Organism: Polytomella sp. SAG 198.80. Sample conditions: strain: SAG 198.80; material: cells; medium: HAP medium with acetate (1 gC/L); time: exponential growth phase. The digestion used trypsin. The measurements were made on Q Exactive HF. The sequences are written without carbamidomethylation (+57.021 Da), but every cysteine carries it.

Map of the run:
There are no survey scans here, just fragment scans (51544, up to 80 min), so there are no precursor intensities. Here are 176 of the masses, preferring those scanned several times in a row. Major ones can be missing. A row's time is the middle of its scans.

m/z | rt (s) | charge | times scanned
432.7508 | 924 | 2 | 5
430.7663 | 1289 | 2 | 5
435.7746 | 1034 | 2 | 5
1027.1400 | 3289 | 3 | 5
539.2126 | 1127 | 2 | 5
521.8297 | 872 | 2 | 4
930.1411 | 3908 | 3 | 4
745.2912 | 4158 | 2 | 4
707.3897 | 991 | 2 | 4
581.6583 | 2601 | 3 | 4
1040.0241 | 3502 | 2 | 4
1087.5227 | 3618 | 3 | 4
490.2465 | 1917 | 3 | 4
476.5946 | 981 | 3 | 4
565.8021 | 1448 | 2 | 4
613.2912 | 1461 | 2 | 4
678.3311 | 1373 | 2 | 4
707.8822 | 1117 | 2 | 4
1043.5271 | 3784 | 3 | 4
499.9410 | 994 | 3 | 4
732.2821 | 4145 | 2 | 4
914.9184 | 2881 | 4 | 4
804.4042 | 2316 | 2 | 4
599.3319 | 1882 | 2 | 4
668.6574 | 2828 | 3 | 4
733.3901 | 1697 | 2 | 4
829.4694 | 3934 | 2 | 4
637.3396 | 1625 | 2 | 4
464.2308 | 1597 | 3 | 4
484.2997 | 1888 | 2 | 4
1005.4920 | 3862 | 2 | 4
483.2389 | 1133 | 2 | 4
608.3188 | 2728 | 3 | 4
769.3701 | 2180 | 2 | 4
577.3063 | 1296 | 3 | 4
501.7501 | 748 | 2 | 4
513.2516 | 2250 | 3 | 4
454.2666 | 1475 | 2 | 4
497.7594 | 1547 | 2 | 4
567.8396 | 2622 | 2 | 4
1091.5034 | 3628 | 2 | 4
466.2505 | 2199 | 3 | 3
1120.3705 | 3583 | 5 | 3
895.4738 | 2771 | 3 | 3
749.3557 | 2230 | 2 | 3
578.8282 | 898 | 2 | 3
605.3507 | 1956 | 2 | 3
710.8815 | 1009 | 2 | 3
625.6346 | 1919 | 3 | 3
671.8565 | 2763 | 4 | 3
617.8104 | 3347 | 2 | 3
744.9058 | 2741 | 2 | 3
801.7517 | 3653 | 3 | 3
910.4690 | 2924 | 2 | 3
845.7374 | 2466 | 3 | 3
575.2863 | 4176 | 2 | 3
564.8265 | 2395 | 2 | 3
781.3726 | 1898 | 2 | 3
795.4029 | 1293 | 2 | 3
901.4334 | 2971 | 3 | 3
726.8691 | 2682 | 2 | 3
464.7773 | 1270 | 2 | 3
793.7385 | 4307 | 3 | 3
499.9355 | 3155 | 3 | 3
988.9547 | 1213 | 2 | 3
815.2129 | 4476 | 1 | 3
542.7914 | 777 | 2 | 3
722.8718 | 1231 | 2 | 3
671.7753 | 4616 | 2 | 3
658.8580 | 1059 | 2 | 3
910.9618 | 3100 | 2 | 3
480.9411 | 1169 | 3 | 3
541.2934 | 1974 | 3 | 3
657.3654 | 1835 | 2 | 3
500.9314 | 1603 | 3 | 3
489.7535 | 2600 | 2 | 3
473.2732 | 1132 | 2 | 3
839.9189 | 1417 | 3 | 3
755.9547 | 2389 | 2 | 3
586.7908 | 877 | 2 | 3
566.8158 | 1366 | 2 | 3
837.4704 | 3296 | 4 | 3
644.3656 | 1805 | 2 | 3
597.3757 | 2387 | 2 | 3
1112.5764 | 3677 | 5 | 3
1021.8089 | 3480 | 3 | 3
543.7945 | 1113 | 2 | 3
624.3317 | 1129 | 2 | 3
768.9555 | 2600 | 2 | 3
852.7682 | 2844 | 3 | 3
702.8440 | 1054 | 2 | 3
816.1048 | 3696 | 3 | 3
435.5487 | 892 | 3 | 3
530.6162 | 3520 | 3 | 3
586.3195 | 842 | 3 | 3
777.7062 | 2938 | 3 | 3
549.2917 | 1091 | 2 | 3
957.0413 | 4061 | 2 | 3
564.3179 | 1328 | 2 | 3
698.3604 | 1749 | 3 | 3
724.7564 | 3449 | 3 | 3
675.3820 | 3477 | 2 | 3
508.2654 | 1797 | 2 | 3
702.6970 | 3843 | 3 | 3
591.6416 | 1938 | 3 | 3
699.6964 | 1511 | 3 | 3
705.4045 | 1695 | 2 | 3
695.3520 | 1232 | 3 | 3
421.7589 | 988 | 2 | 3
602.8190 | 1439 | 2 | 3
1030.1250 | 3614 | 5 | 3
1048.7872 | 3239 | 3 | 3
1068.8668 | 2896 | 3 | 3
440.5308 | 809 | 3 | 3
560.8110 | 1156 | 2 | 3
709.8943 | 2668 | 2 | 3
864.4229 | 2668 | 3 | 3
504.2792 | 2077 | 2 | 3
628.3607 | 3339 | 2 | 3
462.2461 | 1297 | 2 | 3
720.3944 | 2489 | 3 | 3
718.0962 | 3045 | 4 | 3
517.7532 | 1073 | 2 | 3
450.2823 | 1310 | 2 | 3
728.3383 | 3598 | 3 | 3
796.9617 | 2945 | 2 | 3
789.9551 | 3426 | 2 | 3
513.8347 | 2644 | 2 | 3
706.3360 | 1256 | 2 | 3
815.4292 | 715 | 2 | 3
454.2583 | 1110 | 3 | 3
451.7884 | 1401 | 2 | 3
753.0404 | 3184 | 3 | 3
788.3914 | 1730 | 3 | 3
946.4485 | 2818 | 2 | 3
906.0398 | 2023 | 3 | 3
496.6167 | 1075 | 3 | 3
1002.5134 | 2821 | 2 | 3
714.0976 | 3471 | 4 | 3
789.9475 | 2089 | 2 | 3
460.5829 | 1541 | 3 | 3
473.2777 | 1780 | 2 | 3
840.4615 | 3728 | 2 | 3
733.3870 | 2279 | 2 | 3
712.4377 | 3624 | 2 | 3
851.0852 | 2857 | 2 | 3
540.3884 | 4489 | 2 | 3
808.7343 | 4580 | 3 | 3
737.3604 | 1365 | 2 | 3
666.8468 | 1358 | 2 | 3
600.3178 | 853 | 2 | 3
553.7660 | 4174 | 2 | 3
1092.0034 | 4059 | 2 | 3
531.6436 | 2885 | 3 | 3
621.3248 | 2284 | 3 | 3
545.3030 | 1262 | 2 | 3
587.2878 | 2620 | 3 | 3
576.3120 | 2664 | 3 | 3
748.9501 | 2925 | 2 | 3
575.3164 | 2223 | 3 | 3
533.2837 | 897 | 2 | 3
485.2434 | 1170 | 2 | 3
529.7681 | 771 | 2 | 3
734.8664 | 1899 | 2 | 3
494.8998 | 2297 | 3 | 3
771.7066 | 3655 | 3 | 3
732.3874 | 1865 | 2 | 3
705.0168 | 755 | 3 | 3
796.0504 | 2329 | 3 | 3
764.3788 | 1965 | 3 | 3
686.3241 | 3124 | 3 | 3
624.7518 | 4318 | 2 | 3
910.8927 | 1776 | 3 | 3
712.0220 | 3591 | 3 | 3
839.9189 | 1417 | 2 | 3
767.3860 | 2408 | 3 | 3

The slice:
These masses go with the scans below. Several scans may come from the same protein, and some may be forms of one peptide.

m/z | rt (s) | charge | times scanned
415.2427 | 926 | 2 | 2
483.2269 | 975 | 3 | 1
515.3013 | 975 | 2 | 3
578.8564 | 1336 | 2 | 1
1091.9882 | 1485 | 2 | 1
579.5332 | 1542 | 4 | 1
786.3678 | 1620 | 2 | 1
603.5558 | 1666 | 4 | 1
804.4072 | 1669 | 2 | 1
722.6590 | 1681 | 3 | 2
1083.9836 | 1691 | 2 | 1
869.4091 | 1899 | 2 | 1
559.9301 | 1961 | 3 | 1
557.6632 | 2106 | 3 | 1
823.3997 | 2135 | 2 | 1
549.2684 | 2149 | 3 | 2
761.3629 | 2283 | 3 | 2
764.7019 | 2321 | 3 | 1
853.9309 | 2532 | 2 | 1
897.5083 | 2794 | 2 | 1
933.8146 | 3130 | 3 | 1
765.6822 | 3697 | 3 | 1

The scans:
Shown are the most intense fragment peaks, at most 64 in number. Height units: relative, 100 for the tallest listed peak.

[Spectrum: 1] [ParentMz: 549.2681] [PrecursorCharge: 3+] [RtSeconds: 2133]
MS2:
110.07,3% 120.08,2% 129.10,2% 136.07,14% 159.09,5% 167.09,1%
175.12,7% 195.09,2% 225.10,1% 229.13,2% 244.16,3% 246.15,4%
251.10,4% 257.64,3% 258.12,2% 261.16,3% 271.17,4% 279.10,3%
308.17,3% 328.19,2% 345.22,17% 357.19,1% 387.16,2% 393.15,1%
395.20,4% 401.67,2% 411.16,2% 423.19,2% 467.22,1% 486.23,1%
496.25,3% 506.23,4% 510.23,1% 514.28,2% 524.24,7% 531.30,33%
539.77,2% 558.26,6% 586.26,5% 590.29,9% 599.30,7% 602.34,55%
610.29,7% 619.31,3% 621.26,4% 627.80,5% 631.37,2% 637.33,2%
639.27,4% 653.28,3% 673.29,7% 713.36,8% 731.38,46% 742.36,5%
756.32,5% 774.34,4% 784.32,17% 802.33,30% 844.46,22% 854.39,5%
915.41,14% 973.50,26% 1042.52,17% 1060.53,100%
Best hit: YDLGHSEIEAWVAR [0.99]
From: 30S ribosomal protein S8, chloroplastic (PPAR00522_LOCUS7268, A0A7S0YBE7, Polytomella parva)
Annotation: 175.12 (y1 +R); 246.15 (y2 +A); 345.22 (y3 +V); 531.30 (y4 +W); 602.34 (y5 +A); 731.38 (y6 +E); 844.46 (y7 +I); 973.50 (y8 +E); 1060.53 (y9 +S); 599.30 (y10 2+ +H); 279.10 (b2 +YD); 586.26 (b5 +LGH); 673.29 (b6 +S); 802.33 (b7 +E); 401.67 (b7 2+); 915.41 (b8 +I); 229.13 (y2-NH3); 328.19 (y3-NH3); 257.64 (y4-NH3 2+); 713.36 (y6-H2O); 357.19 (y6-H2O 2+); 1042.52 (y9-H2O); 590.29 (y10-H2O 2+); 784.32 (b7-H2O); 251.10 (a2); 558.26 (a5); 774.34 (a7); 167.09 (internal-GH-CO); 195.09 (internal-GH); 225.10 (internal-HS); 308.17 (internal-LGH); 387.16 (internal-EAW); 395.20 (internal-LGHS); 411.16 (internal-GHSE); 423.19 (internal-DLGH); 467.22 (internal-HSEI); 486.23 (internal-EAWV); 110.07 (immonium H); 136.07 (immonium Y); 159.09 (immonium W)

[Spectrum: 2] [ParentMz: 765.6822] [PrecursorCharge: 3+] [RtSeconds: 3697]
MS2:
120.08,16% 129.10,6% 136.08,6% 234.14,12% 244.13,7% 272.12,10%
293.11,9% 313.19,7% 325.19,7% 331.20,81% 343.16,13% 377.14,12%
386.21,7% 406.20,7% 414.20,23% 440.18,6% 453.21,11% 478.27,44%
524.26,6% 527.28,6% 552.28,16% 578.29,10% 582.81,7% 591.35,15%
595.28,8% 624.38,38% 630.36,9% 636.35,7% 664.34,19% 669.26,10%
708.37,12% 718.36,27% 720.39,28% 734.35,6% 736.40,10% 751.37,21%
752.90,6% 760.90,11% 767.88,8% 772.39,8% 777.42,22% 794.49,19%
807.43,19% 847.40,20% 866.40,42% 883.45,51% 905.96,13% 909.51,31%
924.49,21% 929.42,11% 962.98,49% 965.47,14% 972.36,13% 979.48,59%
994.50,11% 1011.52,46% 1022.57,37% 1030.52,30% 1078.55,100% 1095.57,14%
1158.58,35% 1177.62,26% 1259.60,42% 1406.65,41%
Best hit: FHDGCGSGATFFSFFEQVVR [0.90]
From: Importin N-terminal domain-containing protein (PPAR00522_LOCUS12286, A0A7S0V0E3, Polytomella parva)
Annotation: 630.36 (y5); 777.42 (y6 +F); 924.49 (y7 +F); 1011.52 (y8 +S); 1158.58 (y9 +F); 767.88 (y13 2+); 994.50 (y8-NH3); 972.36 (b10-H2O); 120.08 (immonium F)

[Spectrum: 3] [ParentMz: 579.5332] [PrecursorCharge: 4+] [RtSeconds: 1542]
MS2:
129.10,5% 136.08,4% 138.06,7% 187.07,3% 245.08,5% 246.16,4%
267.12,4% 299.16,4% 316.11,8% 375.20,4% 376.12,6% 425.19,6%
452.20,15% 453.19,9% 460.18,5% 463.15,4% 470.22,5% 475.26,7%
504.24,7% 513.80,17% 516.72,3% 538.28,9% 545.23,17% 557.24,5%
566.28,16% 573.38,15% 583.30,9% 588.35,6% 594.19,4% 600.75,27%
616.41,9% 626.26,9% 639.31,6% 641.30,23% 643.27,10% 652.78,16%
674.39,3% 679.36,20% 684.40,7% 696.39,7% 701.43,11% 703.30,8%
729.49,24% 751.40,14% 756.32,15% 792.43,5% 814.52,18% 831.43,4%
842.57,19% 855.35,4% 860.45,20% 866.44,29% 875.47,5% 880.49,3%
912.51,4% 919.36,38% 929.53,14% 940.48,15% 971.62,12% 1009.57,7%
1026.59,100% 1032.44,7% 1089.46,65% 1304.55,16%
Best hit: QFGHIILTTSQGIM(+31.99)DHEEAR [0.90]
From: 30S ribosomal protein S8, chloroplastic (PPAR00522_LOCUS7268, A0A7S0YBE7, Polytomella parva)
Annotation: 246.16 (y2 +AR); 375.20 (y3 +E); 504.24 (y4 +E); 641.30 (y5 +H); 756.32 (y6 +D); 919.36 (y7 +M(+31.99)); 460.18 (y7 2+); 1032.44 (y8 +I); 516.72 (y8 2+); 1089.46 (y9 +G); 545.23 (y9 2+); 1304.55 (y11 +SQ); 652.78 (y11 2+); 703.30 (y12 2+ +T); 470.22 (b4); 583.30 (b5 +I); 696.39 (b6 +I); 600.75 (y10-NH3 2+); 452.20 (b4-H2O); 453.19 (b4-NH3); 566.28 (b5-NH3); 679.36 (b6-NH3); 792.43 (b7-NH3)

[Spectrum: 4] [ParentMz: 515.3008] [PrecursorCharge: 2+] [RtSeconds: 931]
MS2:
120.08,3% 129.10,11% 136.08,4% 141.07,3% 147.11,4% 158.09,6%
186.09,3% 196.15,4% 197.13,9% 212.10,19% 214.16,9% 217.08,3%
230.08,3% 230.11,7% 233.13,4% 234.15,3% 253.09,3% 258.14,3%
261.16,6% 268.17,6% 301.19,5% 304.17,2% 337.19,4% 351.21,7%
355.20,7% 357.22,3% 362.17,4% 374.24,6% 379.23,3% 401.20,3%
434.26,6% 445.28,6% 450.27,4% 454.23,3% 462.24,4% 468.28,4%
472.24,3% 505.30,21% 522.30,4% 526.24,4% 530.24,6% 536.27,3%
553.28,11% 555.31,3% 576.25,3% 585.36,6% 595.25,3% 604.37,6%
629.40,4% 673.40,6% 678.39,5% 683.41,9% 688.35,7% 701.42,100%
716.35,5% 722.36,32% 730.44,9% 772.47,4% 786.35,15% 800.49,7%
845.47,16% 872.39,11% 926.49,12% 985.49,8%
Best hit: ASAVPVASLSK [0.99]
From: Importin N-terminal domain-containing protein (PPAR00522_LOCUS12286, A0A7S0V0E3, Polytomella parva)
Annotation: 147.11 (y1 +K); 234.15 (y2 +S); 434.26 (y4 +SL); 505.30 (y5 +A); 604.37 (y6 +V); 701.42 (y7 +P); 351.21 (y7 2+); 800.49 (y8 +V); 230.11 (b3 +ASA); 129.10 (y1-H2O); 683.41 (y7-H2O); 141.07 (b2-H2O); 212.10 (b3-H2O); 258.14 (internal-SAV); 268.17 (internal-AVP); 355.20 (internal-SAVP); 555.31 (internal-PVASLS)

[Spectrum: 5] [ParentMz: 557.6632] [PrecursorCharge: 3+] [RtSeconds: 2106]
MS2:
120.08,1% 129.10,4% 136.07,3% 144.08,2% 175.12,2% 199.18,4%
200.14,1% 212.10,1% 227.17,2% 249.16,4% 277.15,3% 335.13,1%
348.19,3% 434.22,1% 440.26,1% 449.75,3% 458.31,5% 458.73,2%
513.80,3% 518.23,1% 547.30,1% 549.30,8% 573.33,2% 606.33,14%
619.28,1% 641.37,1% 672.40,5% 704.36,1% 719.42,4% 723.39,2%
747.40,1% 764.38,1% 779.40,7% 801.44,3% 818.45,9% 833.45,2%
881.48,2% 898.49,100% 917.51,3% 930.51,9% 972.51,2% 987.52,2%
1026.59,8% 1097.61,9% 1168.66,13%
Best hit: LLYIAAKPEVDLAVR [0.99]
From: Importin N-terminal domain-containing protein (PPAR00522_LOCUS12286, A0A7S0V0E3, Polytomella parva)
Annotation: 175.12 (y1 +R); 458.31 (y4 +LAV); 573.33 (y5 +D); 672.40 (y6 +V); 801.44 (y7 +E); 898.49 (y8 +P); 449.75 (y8 2+); 1026.59 (y9 +K); 513.80 (y9 2+); 1168.66 (y11 +AA); 641.37 (y12 2+ +I); 227.17 (b2 +LL); 199.18 (a2); 200.14 (internal-AK); 249.16 (internal-LY-CO); 277.15 (internal-LY); 348.19 (internal-YIA); 136.07 (immonium Y)
Likely also present: QGPNLGGLFGR (2+, m/z 558.30): 606.33 (y6); 719.42 (y7); 930.51 (y9); 987.52 (y10)

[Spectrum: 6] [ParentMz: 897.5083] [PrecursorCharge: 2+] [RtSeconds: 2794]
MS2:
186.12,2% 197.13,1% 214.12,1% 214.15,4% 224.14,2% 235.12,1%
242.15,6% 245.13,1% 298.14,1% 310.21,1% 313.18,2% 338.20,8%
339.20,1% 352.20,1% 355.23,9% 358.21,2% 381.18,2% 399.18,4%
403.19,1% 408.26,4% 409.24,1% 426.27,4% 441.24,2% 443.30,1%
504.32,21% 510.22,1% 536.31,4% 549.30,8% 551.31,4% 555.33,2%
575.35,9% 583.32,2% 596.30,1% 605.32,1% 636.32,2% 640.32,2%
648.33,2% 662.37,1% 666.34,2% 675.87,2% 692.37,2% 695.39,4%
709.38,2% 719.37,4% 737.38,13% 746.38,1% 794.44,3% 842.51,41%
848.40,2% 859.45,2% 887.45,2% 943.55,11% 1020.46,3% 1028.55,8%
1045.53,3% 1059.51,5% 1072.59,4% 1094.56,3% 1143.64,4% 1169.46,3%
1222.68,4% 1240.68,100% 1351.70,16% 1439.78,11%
Best hit: QLLAQPAETPGLAPFLK [0.99]
From: Importin N-terminal domain-containing protein (PPAR00522_LOCUS12286, A0A7S0V0E3, Polytomella parva)
Annotation: 504.32 (y4); 575.35 (y5 +A); 842.51 (y8 +PGL); 943.55 (y9 +T); 1072.59 (y10 +E); 1143.64 (y11 +A); 1240.68 (y12 +P); 1439.78 (y14 +AQ); 242.15 (b2 +QL); 355.23 (b3 +L); 426.27 (b4 +A); 1222.68 (y12-H2O); 675.87 (y13-H2O 2+); 224.14 (b2-H2O); 338.20 (b3-NH3); 408.26 (b4-H2O); 409.24 (b4-NH3); 536.31 (b5-H2O); 214.15 (a2); 245.13 (internal-PF); 298.14 (internal-PAE); 313.18 (internal-LAQ); 339.20 (internal-PGLA); 358.21 (internal-PFL); 399.18 (internal-PAET); 583.32 (internal-PGLAPF)

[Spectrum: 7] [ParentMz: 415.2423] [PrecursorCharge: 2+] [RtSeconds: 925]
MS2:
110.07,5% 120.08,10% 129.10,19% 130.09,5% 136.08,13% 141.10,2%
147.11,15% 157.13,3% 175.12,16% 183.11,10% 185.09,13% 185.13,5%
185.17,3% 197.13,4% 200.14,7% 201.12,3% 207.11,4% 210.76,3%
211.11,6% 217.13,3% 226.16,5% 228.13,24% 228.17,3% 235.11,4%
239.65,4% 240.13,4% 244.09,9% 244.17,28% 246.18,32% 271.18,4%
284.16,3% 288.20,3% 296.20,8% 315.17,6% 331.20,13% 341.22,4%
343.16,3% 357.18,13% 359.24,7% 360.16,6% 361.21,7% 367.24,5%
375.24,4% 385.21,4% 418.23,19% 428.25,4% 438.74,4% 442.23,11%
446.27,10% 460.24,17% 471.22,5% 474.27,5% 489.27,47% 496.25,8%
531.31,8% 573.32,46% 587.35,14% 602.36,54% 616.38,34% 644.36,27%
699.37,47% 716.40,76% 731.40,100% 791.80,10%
Best hit: LNLAGDVK [0.99]
From: glutamate--tRNA ligase (A6XGW7, Polytomella parva)
Annotation: 147.11 (y1 +K); 246.18 (y2 +V); 361.21 (y3 +D); 418.23 (y4 +G); 489.27 (y5 +A); 602.36 (y6 +L); 716.40 (y7 +N); 228.13 (b2 +LN); 341.22 (b3 +L); 129.10 (y1-H2O); 130.09 (y1-NH3); 228.17 (y2-H2O); 699.37 (y7-NH3); 211.11 (b2-NH3); 200.14 (a2); 244.09 (internal-AGD); 343.16 (internal-AGDV); 357.18 (internal-LAGD)

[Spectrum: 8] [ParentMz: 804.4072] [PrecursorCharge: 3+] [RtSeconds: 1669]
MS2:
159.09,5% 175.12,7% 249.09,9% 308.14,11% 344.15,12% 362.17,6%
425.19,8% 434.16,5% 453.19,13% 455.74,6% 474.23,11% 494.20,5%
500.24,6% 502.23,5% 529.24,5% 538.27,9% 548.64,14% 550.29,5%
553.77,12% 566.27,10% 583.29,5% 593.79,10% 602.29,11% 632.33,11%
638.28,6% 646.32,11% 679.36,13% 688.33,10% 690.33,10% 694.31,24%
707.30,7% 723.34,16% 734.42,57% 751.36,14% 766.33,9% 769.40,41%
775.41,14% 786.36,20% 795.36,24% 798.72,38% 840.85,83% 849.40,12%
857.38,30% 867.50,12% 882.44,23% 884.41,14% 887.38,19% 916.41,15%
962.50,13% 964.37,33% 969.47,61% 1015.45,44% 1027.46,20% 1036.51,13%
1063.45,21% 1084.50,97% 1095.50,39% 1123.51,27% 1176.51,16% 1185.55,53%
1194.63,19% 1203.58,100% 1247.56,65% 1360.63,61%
Relative to scan 3, this peptide measures about 96.10 Da heavier. Shared peaks include that scan's b5. Shifted by that mass, divided by the ion's charge: that scan's y7 to 1015.45 (y8 here), y9 to 1185.55 (y10 here), y12 2+ to 751.36 (y13 2+ here).
Best hit: QFGHIILTTSQGIMDHEEARK [0.90]
From: 30S ribosomal protein S8, chloroplastic (PPAR00522_LOCUS7268, A0A7S0YBE7, Polytomella parva)
Annotation: 632.33 (y5); 769.40 (y6 +H); 884.41 (y7 +D); 1015.45 (y8 +M); 1185.55 (y10 +GI); 751.36 (y13 2+ +TSQ); 583.29 (b5); 849.40 (y15-H2O 2+); 962.50 (y17-H2O 2+); 453.19 (b4-NH3); 566.27 (b5-NH3); 679.36 (b6-NH3); 798.72 (prec-NH3 3+)

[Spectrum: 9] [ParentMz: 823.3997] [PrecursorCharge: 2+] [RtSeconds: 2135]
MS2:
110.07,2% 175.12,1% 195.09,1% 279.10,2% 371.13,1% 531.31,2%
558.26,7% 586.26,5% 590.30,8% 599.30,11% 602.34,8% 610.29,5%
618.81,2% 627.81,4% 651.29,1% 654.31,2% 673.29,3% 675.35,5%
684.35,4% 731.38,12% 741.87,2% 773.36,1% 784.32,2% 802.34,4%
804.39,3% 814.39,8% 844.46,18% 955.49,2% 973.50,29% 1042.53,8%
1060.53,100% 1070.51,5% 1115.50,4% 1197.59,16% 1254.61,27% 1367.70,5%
The same neutral mass as scan 1, in a different charge state and at about the same time. Shared peaks include scan 1's y1, y4, y5, y6, y7, y8, y9 and y10 2+.
Best hit: YDLGHSEIEAWVAR [0.99]
From: 30S ribosomal protein S8, chloroplastic (PPAR00522_LOCUS7268, A0A7S0YBE7, Polytomella parva)
Annotation: 175.12 (y1 +R); 531.31 (y4 +WVA); 602.34 (y5 +A); 731.38 (y6 +E); 844.46 (y7 +I); 973.50 (y8 +E); 1060.53 (y9 +S); 1197.59 (y10 +H); 599.30 (y10 2+); 1254.61 (y11 +G); 627.81 (y11 2+); 1367.70 (y12 +L); 684.35 (y12 2+); 741.87 (y13 2+ +D); 279.10 (b2 +YD); 586.26 (b5 +LGH); 673.29 (b6 +S); 1115.50 (b10); 651.29 (b11 2+ +W); 955.49 (y8-H2O); 1042.53 (y9-H2O); 590.30 (y10-H2O 2+); 618.81 (y11-H2O 2+); 675.35 (y12-H2O 2+); 784.32 (b7-H2O); 558.26 (a5); 814.39 (prec-H2O 2+); 195.09 (internal-GH); 110.07 (immonium H)

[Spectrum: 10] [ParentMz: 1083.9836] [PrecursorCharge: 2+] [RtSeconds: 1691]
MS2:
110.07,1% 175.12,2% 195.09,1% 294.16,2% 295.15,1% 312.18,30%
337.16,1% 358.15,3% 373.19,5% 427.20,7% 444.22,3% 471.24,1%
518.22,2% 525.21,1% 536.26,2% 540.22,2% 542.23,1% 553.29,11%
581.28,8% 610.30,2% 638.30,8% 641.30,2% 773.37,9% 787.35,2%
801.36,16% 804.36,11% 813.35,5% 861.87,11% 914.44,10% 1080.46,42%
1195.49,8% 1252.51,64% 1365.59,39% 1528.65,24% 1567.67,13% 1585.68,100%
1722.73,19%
Best hit: LMQAHGYIGDFEYVDDHR selected as M+1 [0.99]
From: 30S ribosomal protein S8, chloroplastic (PPAR00522_LOCUS7268, A0A7S0YBE7, Polytomella parva)
Annotation: 175.12 (y1 +R); 312.18 (y2 +H); 427.20 (y3 +D); 542.23 (y4 +D); 641.30 (y5 +V); 804.36 (y6 +Y); 1080.46 (y8 +FE); 1195.49 (y9 +D); 1252.51 (y10 +G); 1365.59 (y11 +I); 1528.65 (y12 +Y); 1585.68 (y13 +G); 1722.73 (y14 +H); 861.87 (y14 2+); 373.19 (b3 +LMQ); 444.22 (b4 +A); 581.28 (b5 +H); 638.30 (b6 +G); 801.36 (b7 +Y); 914.44 (b8 +I); 294.16 (y2-H2O); 295.15 (y2-NH3); 1567.67 (y13-H2O); 553.29 (a5); 610.30 (a6); 773.37 (a7); 195.09 (internal-HG); 358.15 (internal-HGY); 110.07 (immonium H)

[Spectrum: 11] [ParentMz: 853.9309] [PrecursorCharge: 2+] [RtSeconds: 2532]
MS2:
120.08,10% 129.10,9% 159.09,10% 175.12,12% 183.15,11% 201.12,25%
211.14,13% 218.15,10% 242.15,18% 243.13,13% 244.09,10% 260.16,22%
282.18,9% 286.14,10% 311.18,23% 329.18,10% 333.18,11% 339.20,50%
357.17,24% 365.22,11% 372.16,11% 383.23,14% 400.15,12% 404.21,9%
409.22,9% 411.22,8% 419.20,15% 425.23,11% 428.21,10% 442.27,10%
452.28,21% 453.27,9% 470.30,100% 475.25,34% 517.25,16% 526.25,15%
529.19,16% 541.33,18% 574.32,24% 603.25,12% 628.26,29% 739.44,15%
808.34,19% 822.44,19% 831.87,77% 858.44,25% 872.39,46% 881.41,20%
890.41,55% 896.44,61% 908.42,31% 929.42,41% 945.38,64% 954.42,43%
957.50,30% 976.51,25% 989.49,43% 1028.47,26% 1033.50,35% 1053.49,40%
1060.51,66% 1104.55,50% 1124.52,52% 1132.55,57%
Best hit: LDGALLAVGCM(+15.99)CGLLK [0.85]; or anything else [0.15]
From: Importin N-terminal domain-containing protein (PPAR00522_LOCUS12286, A0A7S0V0E3, Polytomella parva)
Annotation: 954.42 (y8); 1053.49 (y9 +V); 1124.52 (y10 +A); 286.14 (b3 +LDG); 357.17 (b4 +A); 129.10 (y1-H2O); 890.41 (y8-CH4SO); 989.49 (y9-CH4SO); 329.18 (a4)

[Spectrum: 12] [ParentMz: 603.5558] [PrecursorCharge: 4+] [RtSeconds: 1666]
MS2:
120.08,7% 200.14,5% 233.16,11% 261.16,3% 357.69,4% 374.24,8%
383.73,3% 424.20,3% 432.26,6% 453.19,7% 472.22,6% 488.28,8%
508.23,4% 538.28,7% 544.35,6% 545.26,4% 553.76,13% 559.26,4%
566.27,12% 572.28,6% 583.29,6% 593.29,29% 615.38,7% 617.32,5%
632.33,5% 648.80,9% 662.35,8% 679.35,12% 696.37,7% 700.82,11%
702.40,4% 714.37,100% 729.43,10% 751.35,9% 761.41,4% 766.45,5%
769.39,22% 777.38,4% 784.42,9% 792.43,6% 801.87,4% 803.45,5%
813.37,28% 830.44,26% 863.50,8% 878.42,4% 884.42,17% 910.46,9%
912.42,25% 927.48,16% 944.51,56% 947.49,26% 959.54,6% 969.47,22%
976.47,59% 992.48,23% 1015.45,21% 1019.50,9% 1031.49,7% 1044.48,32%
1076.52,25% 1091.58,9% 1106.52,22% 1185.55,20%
The same neutral mass as scan 8, at another charge and at about the same time. The peaks in common include scan 8's b5, y5, y6, y7, y8, y10 and y13 2+.
Best hit: QFGHIILTTSQGIMDHEEARK [0.99]
From: 30S ribosomal protein S8, chloroplastic (PPAR00522_LOCUS7268, A0A7S0YBE7, Polytomella parva)
Annotation: 632.33 (y5); 769.39 (y6 +H); 884.42 (y7 +D); 1015.45 (y8 +M); 508.23 (y8 2+); 1185.55 (y10 +GI); 593.29 (y10 2+); 700.82 (y12 2+ +SQ); 751.35 (y13 2+ +T); 801.87 (y14 2+ +T); 583.29 (b5); 696.37 (b6 +I); 648.80 (y11-NH3 2+); 453.19 (b4-NH3); 566.27 (b5-NH3); 679.35 (b6-NH3); 792.43 (b7-NH3); 120.08 (immonium F)

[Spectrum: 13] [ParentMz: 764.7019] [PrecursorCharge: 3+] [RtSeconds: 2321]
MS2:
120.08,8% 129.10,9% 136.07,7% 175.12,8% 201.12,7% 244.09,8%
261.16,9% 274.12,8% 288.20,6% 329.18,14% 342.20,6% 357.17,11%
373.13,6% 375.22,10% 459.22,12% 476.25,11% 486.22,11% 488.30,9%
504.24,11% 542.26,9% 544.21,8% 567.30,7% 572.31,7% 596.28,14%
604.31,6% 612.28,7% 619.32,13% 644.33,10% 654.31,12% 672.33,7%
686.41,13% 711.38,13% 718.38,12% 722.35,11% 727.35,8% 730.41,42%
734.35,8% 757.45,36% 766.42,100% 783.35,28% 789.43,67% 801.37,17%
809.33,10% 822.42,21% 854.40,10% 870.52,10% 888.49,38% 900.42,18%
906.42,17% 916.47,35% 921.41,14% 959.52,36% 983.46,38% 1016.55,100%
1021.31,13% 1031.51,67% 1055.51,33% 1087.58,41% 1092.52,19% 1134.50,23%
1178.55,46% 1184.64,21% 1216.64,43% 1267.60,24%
Best hit: ELKDGEEVTLM(+15.99)DWGNAIVEK [0.90]
From: glutamate--tRNA ligase (A6XGW7, Polytomella parva)
Annotation: 375.22 (y3 +VEK); 488.30 (y4 +I); 730.41 (y7 +GNA); 916.47 (y8 +W); 1031.51 (y9 +D); 1178.55 (y10 +M(+15.99)); 672.33 (b6); 801.37 (b7 +E); 900.42 (b8 +V); 129.10 (y1-H2O); 654.31 (b6-H2O); 783.35 (b7-H2O); 983.46 (b9-H2O); 342.20 (internal-IVE)

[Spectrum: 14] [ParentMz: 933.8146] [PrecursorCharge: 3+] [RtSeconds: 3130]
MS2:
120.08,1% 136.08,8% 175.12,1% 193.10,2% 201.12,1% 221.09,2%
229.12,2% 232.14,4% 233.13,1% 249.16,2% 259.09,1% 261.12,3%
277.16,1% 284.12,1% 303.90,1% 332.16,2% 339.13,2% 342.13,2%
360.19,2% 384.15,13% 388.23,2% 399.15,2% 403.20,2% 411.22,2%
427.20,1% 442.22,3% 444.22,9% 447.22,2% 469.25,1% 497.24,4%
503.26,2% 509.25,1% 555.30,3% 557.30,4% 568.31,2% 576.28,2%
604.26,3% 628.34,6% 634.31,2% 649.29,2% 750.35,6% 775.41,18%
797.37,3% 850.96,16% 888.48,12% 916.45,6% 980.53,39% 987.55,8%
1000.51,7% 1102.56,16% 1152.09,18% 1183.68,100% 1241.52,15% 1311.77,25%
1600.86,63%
Best hit: GYYIVDEPYVSSDKPVVLFAIPDGR [0.99]
From: glutamate--tRNA ligase (A6XGW7, Polytomella parva)
Annotation: 175.12 (y1 +R); 232.14 (y2 +G); 444.22 (y4 +PD); 557.30 (y5 +I); 628.34 (y6 +A); 775.41 (y7 +F); 888.48 (y8 +L); 987.55 (y9 +V); 1183.68 (y11 +PV); 1311.77 (y12 +K); 1600.86 (y15 +SSD); 980.53 (y18 2+ +PYV); 1102.56 (y20 2+ +DE); 1152.09 (y21 2+ +V); 221.09 (b2 +GY); 384.15 (b3 +Y); 497.24 (b4 +I); 427.20 (y4-NH3); 193.10 (a2); 469.25 (a4); 233.13 (internal-PY-CO); 249.16 (internal-YI-CO); 261.12 (internal-PY); 277.16 (internal-YI); 342.13 (internal-DEP); 360.19 (internal-PYV); 447.22 (internal-PYVS); 120.08 (immonium F); 136.08 (immonium Y)

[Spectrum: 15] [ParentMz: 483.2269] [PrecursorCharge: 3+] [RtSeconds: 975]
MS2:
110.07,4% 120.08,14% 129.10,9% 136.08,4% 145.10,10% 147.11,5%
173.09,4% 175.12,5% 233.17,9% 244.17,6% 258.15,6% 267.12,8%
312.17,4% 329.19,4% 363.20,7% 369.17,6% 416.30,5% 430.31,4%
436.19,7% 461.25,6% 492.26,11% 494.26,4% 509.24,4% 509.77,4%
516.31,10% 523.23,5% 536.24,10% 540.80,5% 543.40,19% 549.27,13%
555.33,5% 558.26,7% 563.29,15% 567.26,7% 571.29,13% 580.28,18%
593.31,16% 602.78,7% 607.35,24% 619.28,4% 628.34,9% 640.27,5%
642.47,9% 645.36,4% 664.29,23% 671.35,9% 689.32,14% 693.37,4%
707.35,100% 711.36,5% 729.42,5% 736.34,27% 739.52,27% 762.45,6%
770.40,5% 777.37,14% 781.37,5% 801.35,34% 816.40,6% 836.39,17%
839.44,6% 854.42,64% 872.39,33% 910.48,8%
Best hit: TAAANFAHDLCEK [0.99]
From: Importin N-terminal domain-containing protein (PPAR00522_LOCUS12286, A0A7S0V0E3, Polytomella parva)
Annotation: 147.11 (y1 +K); 436.19 (y3 +CE); 549.27 (y4 +L); 664.29 (y5 +D); 801.35 (y6 +H); 872.39 (y7 +A); 567.26 (y9 2+ +NF); 602.78 (y10 2+ +A); 173.09 (b2 +TA); 129.10 (y1-H2O); 258.15 (y2-H2O); 145.10 (a2); 110.07 (immonium H); 120.08 (immonium F)

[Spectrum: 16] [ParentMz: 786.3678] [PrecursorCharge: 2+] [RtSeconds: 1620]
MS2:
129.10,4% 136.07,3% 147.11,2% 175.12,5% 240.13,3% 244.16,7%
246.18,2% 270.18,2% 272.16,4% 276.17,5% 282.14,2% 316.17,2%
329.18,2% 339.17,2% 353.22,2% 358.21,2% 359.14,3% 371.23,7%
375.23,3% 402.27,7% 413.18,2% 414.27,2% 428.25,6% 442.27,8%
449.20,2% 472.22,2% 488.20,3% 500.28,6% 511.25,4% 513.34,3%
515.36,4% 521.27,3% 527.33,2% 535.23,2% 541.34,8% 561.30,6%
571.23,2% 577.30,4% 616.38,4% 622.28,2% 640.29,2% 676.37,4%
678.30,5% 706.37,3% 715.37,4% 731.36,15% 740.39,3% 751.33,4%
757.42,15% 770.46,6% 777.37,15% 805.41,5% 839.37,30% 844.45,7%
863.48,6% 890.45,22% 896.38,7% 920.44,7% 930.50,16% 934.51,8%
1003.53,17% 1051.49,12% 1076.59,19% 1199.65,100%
Best hit: KGYDLVEDMYNPK [0.99]
From: Importin N-terminal domain-containing protein (PPAR00522_LOCUS12286, A0A7S0V0E3, Polytomella parva)
Annotation: 147.11 (y1 +K); 244.16 (y2 +P); 358.21 (y3 +N); 521.27 (y4 +Y); 896.38 (y7 +EDM); 577.30 (b5); 676.37 (b6 +V); 805.41 (b7 +E); 920.44 (b8 +D); 1051.49 (b9 +M); 129.10 (y1-H2O); 777.37 (prec-H2O 2+); 136.07 (immonium Y)

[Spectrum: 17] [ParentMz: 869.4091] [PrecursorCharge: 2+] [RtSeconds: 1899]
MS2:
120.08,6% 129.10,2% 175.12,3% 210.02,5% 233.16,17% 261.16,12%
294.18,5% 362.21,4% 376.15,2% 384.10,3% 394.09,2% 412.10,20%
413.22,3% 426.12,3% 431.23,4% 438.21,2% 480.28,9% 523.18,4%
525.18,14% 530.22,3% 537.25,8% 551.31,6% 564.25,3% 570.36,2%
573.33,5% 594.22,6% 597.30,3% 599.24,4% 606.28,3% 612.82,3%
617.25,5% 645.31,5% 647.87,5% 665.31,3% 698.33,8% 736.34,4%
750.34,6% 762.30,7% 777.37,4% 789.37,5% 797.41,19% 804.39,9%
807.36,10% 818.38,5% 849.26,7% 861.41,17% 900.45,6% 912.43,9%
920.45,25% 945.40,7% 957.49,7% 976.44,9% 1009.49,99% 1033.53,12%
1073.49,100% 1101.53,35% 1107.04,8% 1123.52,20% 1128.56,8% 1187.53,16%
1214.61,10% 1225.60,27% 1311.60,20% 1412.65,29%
Best hit: FLTSTNPDYM(+15.99)ASVFK selected as M+1 [0.98]
From: Importin N-terminal domain-containing protein (PPAR00522_LOCUS12286, A0A7S0V0E3, Polytomella parva)
Annotation: 294.18 (y2 +FK); 480.28 (y4 +SV); 551.31 (y5 +A); 861.41 (y7 +YM(+15.99)); 976.44 (y8 +D); 1073.49 (y9 +P); 537.25 (y9 2+); 1187.53 (y10 +N); 261.16 (b2 +FL); 362.21 (b3 +T); 129.10 (y1-H2O); 797.41 (y7-CH4SO); 1009.49 (y9-CH4SO); 1412.65 (y13-CH4SO); 431.23 (b4-H2O); 233.16 (a2); 376.15 (internal-PDY); 523.18 (internal-PDYM(+15.99)); 594.22 (internal-PDYM(+15.99)A); 120.08 (immonium F)

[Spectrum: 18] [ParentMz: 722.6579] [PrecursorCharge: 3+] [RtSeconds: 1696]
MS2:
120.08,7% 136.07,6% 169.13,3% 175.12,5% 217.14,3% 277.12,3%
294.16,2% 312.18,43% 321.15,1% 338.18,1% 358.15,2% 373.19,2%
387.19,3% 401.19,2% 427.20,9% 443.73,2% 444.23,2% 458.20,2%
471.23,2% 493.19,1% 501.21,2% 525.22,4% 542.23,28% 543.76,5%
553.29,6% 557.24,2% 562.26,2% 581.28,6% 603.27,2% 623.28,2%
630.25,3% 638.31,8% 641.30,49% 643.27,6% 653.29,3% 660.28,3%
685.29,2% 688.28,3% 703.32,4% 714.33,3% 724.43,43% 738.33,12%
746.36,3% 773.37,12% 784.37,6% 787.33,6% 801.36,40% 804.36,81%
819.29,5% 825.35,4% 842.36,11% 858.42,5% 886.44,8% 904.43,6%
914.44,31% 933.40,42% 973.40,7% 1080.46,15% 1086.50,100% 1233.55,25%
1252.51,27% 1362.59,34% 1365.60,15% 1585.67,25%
Best hit: LMQAHGYIGDFEYVDDHR [0.99]
From: 30S ribosomal protein S8, chloroplastic (PPAR00522_LOCUS7268, A0A7S0YBE7, Polytomella parva)
Annotation: 175.12 (y1 +R); 312.18 (y2 +H); 427.20 (y3 +D); 542.23 (y4 +D); 641.30 (y5 +V); 321.15 (y5 2+); 804.36 (y6 +Y); 933.40 (y7 +E); 1080.46 (y8 +F); 1252.51 (y10 +GD); 1365.60 (y11 +I); 1585.67 (y13 +GY); 373.19 (b3 +LMQ); 444.23 (b4 +A); 581.28 (b5 +H); 638.31 (b6 +G); 801.36 (b7 +Y); 401.19 (b7 2+); 1086.50 (b10 +IGD); 543.76 (b10 2+); 1233.55 (b11 +F); 1362.59 (b12 +E); 294.16 (y2-H2O); 623.28 (y5-H2O); 787.33 (y6-NH3); 458.20 (y7-H2O 2+); 217.14 (a2); 553.29 (a5); 773.37 (a7); 277.12 (internal-FE); 358.15 (internal-HGY); 471.23 (internal-HGYI); 493.19 (internal-YVDD); 120.08 (immonium F); 136.07 (immonium Y)

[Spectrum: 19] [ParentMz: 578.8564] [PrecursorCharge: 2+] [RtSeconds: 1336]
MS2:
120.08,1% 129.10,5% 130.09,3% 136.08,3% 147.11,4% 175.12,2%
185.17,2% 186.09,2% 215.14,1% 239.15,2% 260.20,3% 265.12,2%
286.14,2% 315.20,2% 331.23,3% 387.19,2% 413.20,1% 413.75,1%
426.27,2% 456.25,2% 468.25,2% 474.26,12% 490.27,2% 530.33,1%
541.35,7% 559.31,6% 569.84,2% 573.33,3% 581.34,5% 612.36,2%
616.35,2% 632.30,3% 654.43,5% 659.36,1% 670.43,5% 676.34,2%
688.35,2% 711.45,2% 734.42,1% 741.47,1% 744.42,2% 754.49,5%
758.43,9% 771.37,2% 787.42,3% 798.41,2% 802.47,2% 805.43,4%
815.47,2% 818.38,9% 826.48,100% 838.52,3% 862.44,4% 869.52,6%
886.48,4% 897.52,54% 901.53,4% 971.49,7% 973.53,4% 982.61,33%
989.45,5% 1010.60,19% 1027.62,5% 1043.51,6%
Best hit: VRVSVLGDALK [0.99]
From: 30S ribosomal protein S8, chloroplastic (PPAR00522_LOCUS7268, A0A7S0YBE7, Polytomella parva)
Annotation: 147.11 (y1 +K); 260.20 (y2 +L); 331.23 (y3 +A); 802.47 (y8); 901.53 (y9 +V); 654.43 (b6); 711.45 (b7 +G); 826.48 (b8 +D); 413.75 (b8 2+); 897.52 (b9 +A); 1010.60 (b10 +L); 129.10 (y1-H2O); 130.09 (y1-NH3); 239.15 (b2-NH3); 869.52 (a9); 982.61 (a10); 286.14 (internal-LGD)

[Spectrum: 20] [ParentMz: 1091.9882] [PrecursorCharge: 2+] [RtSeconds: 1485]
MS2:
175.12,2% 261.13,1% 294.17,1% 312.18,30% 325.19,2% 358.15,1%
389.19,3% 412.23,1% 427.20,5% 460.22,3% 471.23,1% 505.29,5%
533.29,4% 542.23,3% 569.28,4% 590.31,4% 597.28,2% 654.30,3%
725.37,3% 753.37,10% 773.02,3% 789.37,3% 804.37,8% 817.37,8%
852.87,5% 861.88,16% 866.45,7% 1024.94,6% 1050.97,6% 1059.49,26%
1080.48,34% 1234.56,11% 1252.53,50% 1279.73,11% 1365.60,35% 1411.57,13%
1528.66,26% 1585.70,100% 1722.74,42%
Best hit: LM(+15.99)QAHGYIGDFEYVDDHR selected as M+1 [0.99]
From: 30S ribosomal protein S8, chloroplastic (PPAR00522_LOCUS7268, A0A7S0YBE7, Polytomella parva)
Annotation: 175.12 (y1 +R); 312.18 (y2 +H); 427.20 (y3 +D); 542.23 (y4 +D); 804.37 (y6 +YV); 1080.48 (y8 +FE); 1252.53 (y10 +GD); 1365.60 (y11 +I); 1528.66 (y12 +Y); 1585.70 (y13 +G); 1722.74 (y14 +H); 861.88 (y14 2+); 261.13 (b2 +LM(+15.99)); 389.19 (b3 +Q); 460.22 (b4 +A); 597.28 (b5 +H); 654.30 (b6 +G); 817.37 (b7 +Y); 294.17 (y2-H2O); 852.87 (y14-H2O 2+); 325.19 (b3-CH4SO); 533.29 (b5-CH4SO); 590.31 (b6-CH4SO); 753.37 (b7-CH4SO); 569.28 (a5); 789.37 (a7); 1059.49 (prec-CH4SO 2+); 358.15 (internal-HGY); 471.23 (internal-HGYI)

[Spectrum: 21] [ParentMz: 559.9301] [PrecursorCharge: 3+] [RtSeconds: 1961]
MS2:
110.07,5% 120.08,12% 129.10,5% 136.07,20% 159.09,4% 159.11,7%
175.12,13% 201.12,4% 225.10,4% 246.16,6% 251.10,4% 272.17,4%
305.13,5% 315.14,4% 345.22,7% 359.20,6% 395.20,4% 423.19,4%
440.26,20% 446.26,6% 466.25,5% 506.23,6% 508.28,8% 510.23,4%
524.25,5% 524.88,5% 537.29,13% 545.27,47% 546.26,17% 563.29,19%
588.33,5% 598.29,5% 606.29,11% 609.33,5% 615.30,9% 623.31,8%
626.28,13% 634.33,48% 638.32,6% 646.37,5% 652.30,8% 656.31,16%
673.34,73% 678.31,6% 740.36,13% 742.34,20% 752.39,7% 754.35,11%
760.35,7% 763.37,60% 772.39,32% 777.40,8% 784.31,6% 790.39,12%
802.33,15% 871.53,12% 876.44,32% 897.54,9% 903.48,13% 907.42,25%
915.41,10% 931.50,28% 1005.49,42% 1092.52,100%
Compared with scan 9, this peptide measures about 31.98 Da heavier. Recurring here: scan 9's y1. Shifted by that mass: that scan's y4 to 563.29, y5 to 634.33, y6 to 763.37, y7 to 876.44, y8 to 1005.49.
Best hit: YDLGHSEIEAW(+31.99)VAR [0.90]
From: 30S ribosomal protein S8, chloroplastic (PPAR00522_LOCUS7268, A0A7S0YBE7, Polytomella parva)
Annotation: 175.12 (y1 +R); 246.16 (y2 +A); 345.22 (y3 +V); 563.29 (y4 +W(+31.99)); 634.33 (y5 +A); 763.37 (y6 +E); 876.44 (y7 +I); 1005.49 (y8 +E); 1092.52 (y9 +S); 615.30 (y10 2+ +H); 802.33 (b7); 915.41 (b8 +I); 545.27 (y4-H2O); 546.26 (y4-NH3); 606.29 (y10-H2O 2+); 784.31 (b7-H2O); 251.10 (a2); 225.10 (internal-HS); 395.20 (internal-LGHS); 110.07 (immonium H); 136.07 (immonium Y); 159.09 (immonium W)

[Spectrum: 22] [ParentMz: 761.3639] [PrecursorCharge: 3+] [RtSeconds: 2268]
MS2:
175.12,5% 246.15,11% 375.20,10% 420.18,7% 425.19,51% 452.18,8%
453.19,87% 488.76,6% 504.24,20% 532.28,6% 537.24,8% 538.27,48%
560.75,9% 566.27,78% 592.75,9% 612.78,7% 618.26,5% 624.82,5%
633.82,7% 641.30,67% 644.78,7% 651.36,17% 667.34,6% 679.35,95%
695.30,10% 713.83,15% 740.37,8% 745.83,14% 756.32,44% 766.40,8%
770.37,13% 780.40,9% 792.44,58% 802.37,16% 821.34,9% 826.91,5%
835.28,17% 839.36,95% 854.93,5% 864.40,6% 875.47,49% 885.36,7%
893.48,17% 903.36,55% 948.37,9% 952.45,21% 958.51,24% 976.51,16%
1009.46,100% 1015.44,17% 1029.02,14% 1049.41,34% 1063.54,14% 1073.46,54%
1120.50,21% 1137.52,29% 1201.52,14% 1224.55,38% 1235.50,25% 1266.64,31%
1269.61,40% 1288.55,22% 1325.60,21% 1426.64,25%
Relative to scan 3, the neutral mass is about 33.03 Da lighter. Shared peaks include scan 3's y2, y3, y4, y5 and y6.
Best hit: (-17.03)-QFGHIILTTSQGIM(+15.99)DHEEAR [0.99]
From: 30S ribosomal protein S8, chloroplastic (PPAR00522_LOCUS7268, A0A7S0YBE7, Polytomella parva)
Annotation: 175.12 (y1 +R); 246.15 (y2 +A); 375.20 (y3 +E); 504.24 (y4 +E); 641.30 (y5 +H); 756.32 (y6 +D); 903.36 (y7 +M(+15.99)); 452.18 (y7 2+); 1073.46 (y9 +GI); 537.24 (y9 2+); 1201.52 (y10 +Q); 1288.55 (y11 +S); 644.78 (y11 2+); 695.30 (y12 2+ +T); 745.83 (y13 2+ +T); 802.37 (y14 2+ +L); 453.19 (b4); 566.27 (b5 +I); 679.35 (b6 +I); 792.44 (b7 +L); 893.48 (b8 +T); 1266.64 (b12); 633.82 (b12 2+); 839.36 (y7-CH4SO); 420.18 (y7-CH4SO 2+); 952.45 (y8-CH4SO); 1009.46 (y9-CH4SO); 1137.52 (y10-CH4SO); 592.75 (y10-NH3 2+); 1224.55 (y11-CH4SO); 612.78 (y11-CH4SO 2+); 1325.60 (y12-CH4SO); 1426.64 (y13-CH4SO); 713.83 (y13-CH4SO 2+); 770.37 (y14-CH4SO 2+); 875.47 (b8-H2O); 976.51 (b9-H2O); 488.76 (b9-H2O 2+); 1063.54 (b10-H2O); 532.28 (b10-H2O 2+); 624.82 (b12-H2O 2+); 425.19 (a4); 538.27 (a5); 651.36 (a6)

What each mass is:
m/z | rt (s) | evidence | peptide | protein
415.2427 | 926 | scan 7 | LNLAGDVK | glutamate--tRNA ligase (A6XGW7)
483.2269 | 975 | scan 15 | TAAANFAHDLCEK | Importin N-terminal domain-containing protein (A0A7S0V0E3)
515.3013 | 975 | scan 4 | ASAVPVASLSK | Importin N-terminal domain-containing protein (A0A7S0V0E3)
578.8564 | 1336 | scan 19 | VRVSVLGDALK | 30S ribosomal protein S8, chloroplastic (A0A7S0YBE7)
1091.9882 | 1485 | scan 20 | LM(+15.99)QAHGYIGDFEYVDDHR selected as M+1 | 30S ribosomal protein S8, chloroplastic (A0A7S0YBE7)
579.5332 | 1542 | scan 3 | QFGHIILTTSQGIM(+31.99)DHEEAR | 30S ribosomal protein S8, chloroplastic (A0A7S0YBE7)
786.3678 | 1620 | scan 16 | KGYDLVEDMYNPK | Importin N-terminal domain-containing protein (A0A7S0V0E3)
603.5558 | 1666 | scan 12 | QFGHIILTTSQGIMDHEEARK | 30S ribosomal protein S8, chloroplastic (A0A7S0YBE7)
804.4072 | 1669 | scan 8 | QFGHIILTTSQGIMDHEEARK | 30S ribosomal protein S8, chloroplastic (A0A7S0YBE7)
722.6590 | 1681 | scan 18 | LMQAHGYIGDFEYVDDHR | 30S ribosomal protein S8, chloroplastic (A0A7S0YBE7)
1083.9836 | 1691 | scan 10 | LMQAHGYIGDFEYVDDHR selected as M+1 | 30S ribosomal protein S8, chloroplastic (A0A7S0YBE7)
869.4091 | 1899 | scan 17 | FLTSTNPDYM(+15.99)ASVFK selected as M+1 | Importin N-terminal domain-containing protein (A0A7S0V0E3)
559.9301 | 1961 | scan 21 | YDLGHSEIEAW(+31.99)VAR | 30S ribosomal protein S8, chloroplastic (A0A7S0YBE7)
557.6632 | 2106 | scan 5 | LLYIAAKPEVDLAVR | Importin N-terminal domain-containing protein (A0A7S0V0E3)
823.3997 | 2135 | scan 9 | YDLGHSEIEAWVAR | 30S ribosomal protein S8, chloroplastic (A0A7S0YBE7)
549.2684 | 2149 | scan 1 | YDLGHSEIEAWVAR | 30S ribosomal protein S8, chloroplastic (A0A7S0YBE7)
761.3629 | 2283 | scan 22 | (-17.03)-QFGHIILTTSQGIM(+15.99)DHEEAR | 30S ribosomal protein S8, chloroplastic (A0A7S0YBE7)
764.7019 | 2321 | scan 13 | ELKDGEEVTLM(+15.99)DWGNAIVEK | glutamate--tRNA ligase (A6XGW7)
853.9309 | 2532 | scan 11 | LDGALLAVGCM(+15.99)CGLLK | Importin N-terminal domain-containing protein (A0A7S0V0E3)
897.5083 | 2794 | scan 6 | QLLAQPAETPGLAPFLK | Importin N-terminal domain-containing protein (A0A7S0V0E3)
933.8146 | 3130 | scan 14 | GYYIVDEPYVSSDKPVVLFAIPDGR | glutamate--tRNA ligase (A6XGW7)
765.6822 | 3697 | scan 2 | FHDGCGSGATFFSFFEQVVR | Importin N-terminal domain-containing protein (A0A7S0V0E3)

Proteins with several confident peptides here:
- Scans 1, 3, 8, 9, 10, 12, 18, 19, 20, 21 and 22: 5 peptides of 30S ribosomal protein S8, chloroplastic (PPAR00522_LOCUS7268, A0A7S0YBE7, Polytomella parva). These scans cover residues 2-12, 40-57, 79-92 and 98-118 of its 130 residues.
- Scans 2, 4, 5, 6, 11, 15, 16 and 17: 8 peptides of Importin N-terminal domain-containing protein (PPAR00522_LOCUS12286, A0A7S0V0E3, Polytomella parva). These scans cover residues 41-55, 189-205, 385-410, 429-439, 445-460, 504-523 and 730-744 of its 1053 residues.
- Scans 7, 13 and 14: 3 peptides of glutamate--tRNA ligase (A6XGW7, Polytomella parva). These scans cover residues 54-73, 90-97 and 170-194 of its 195 residues.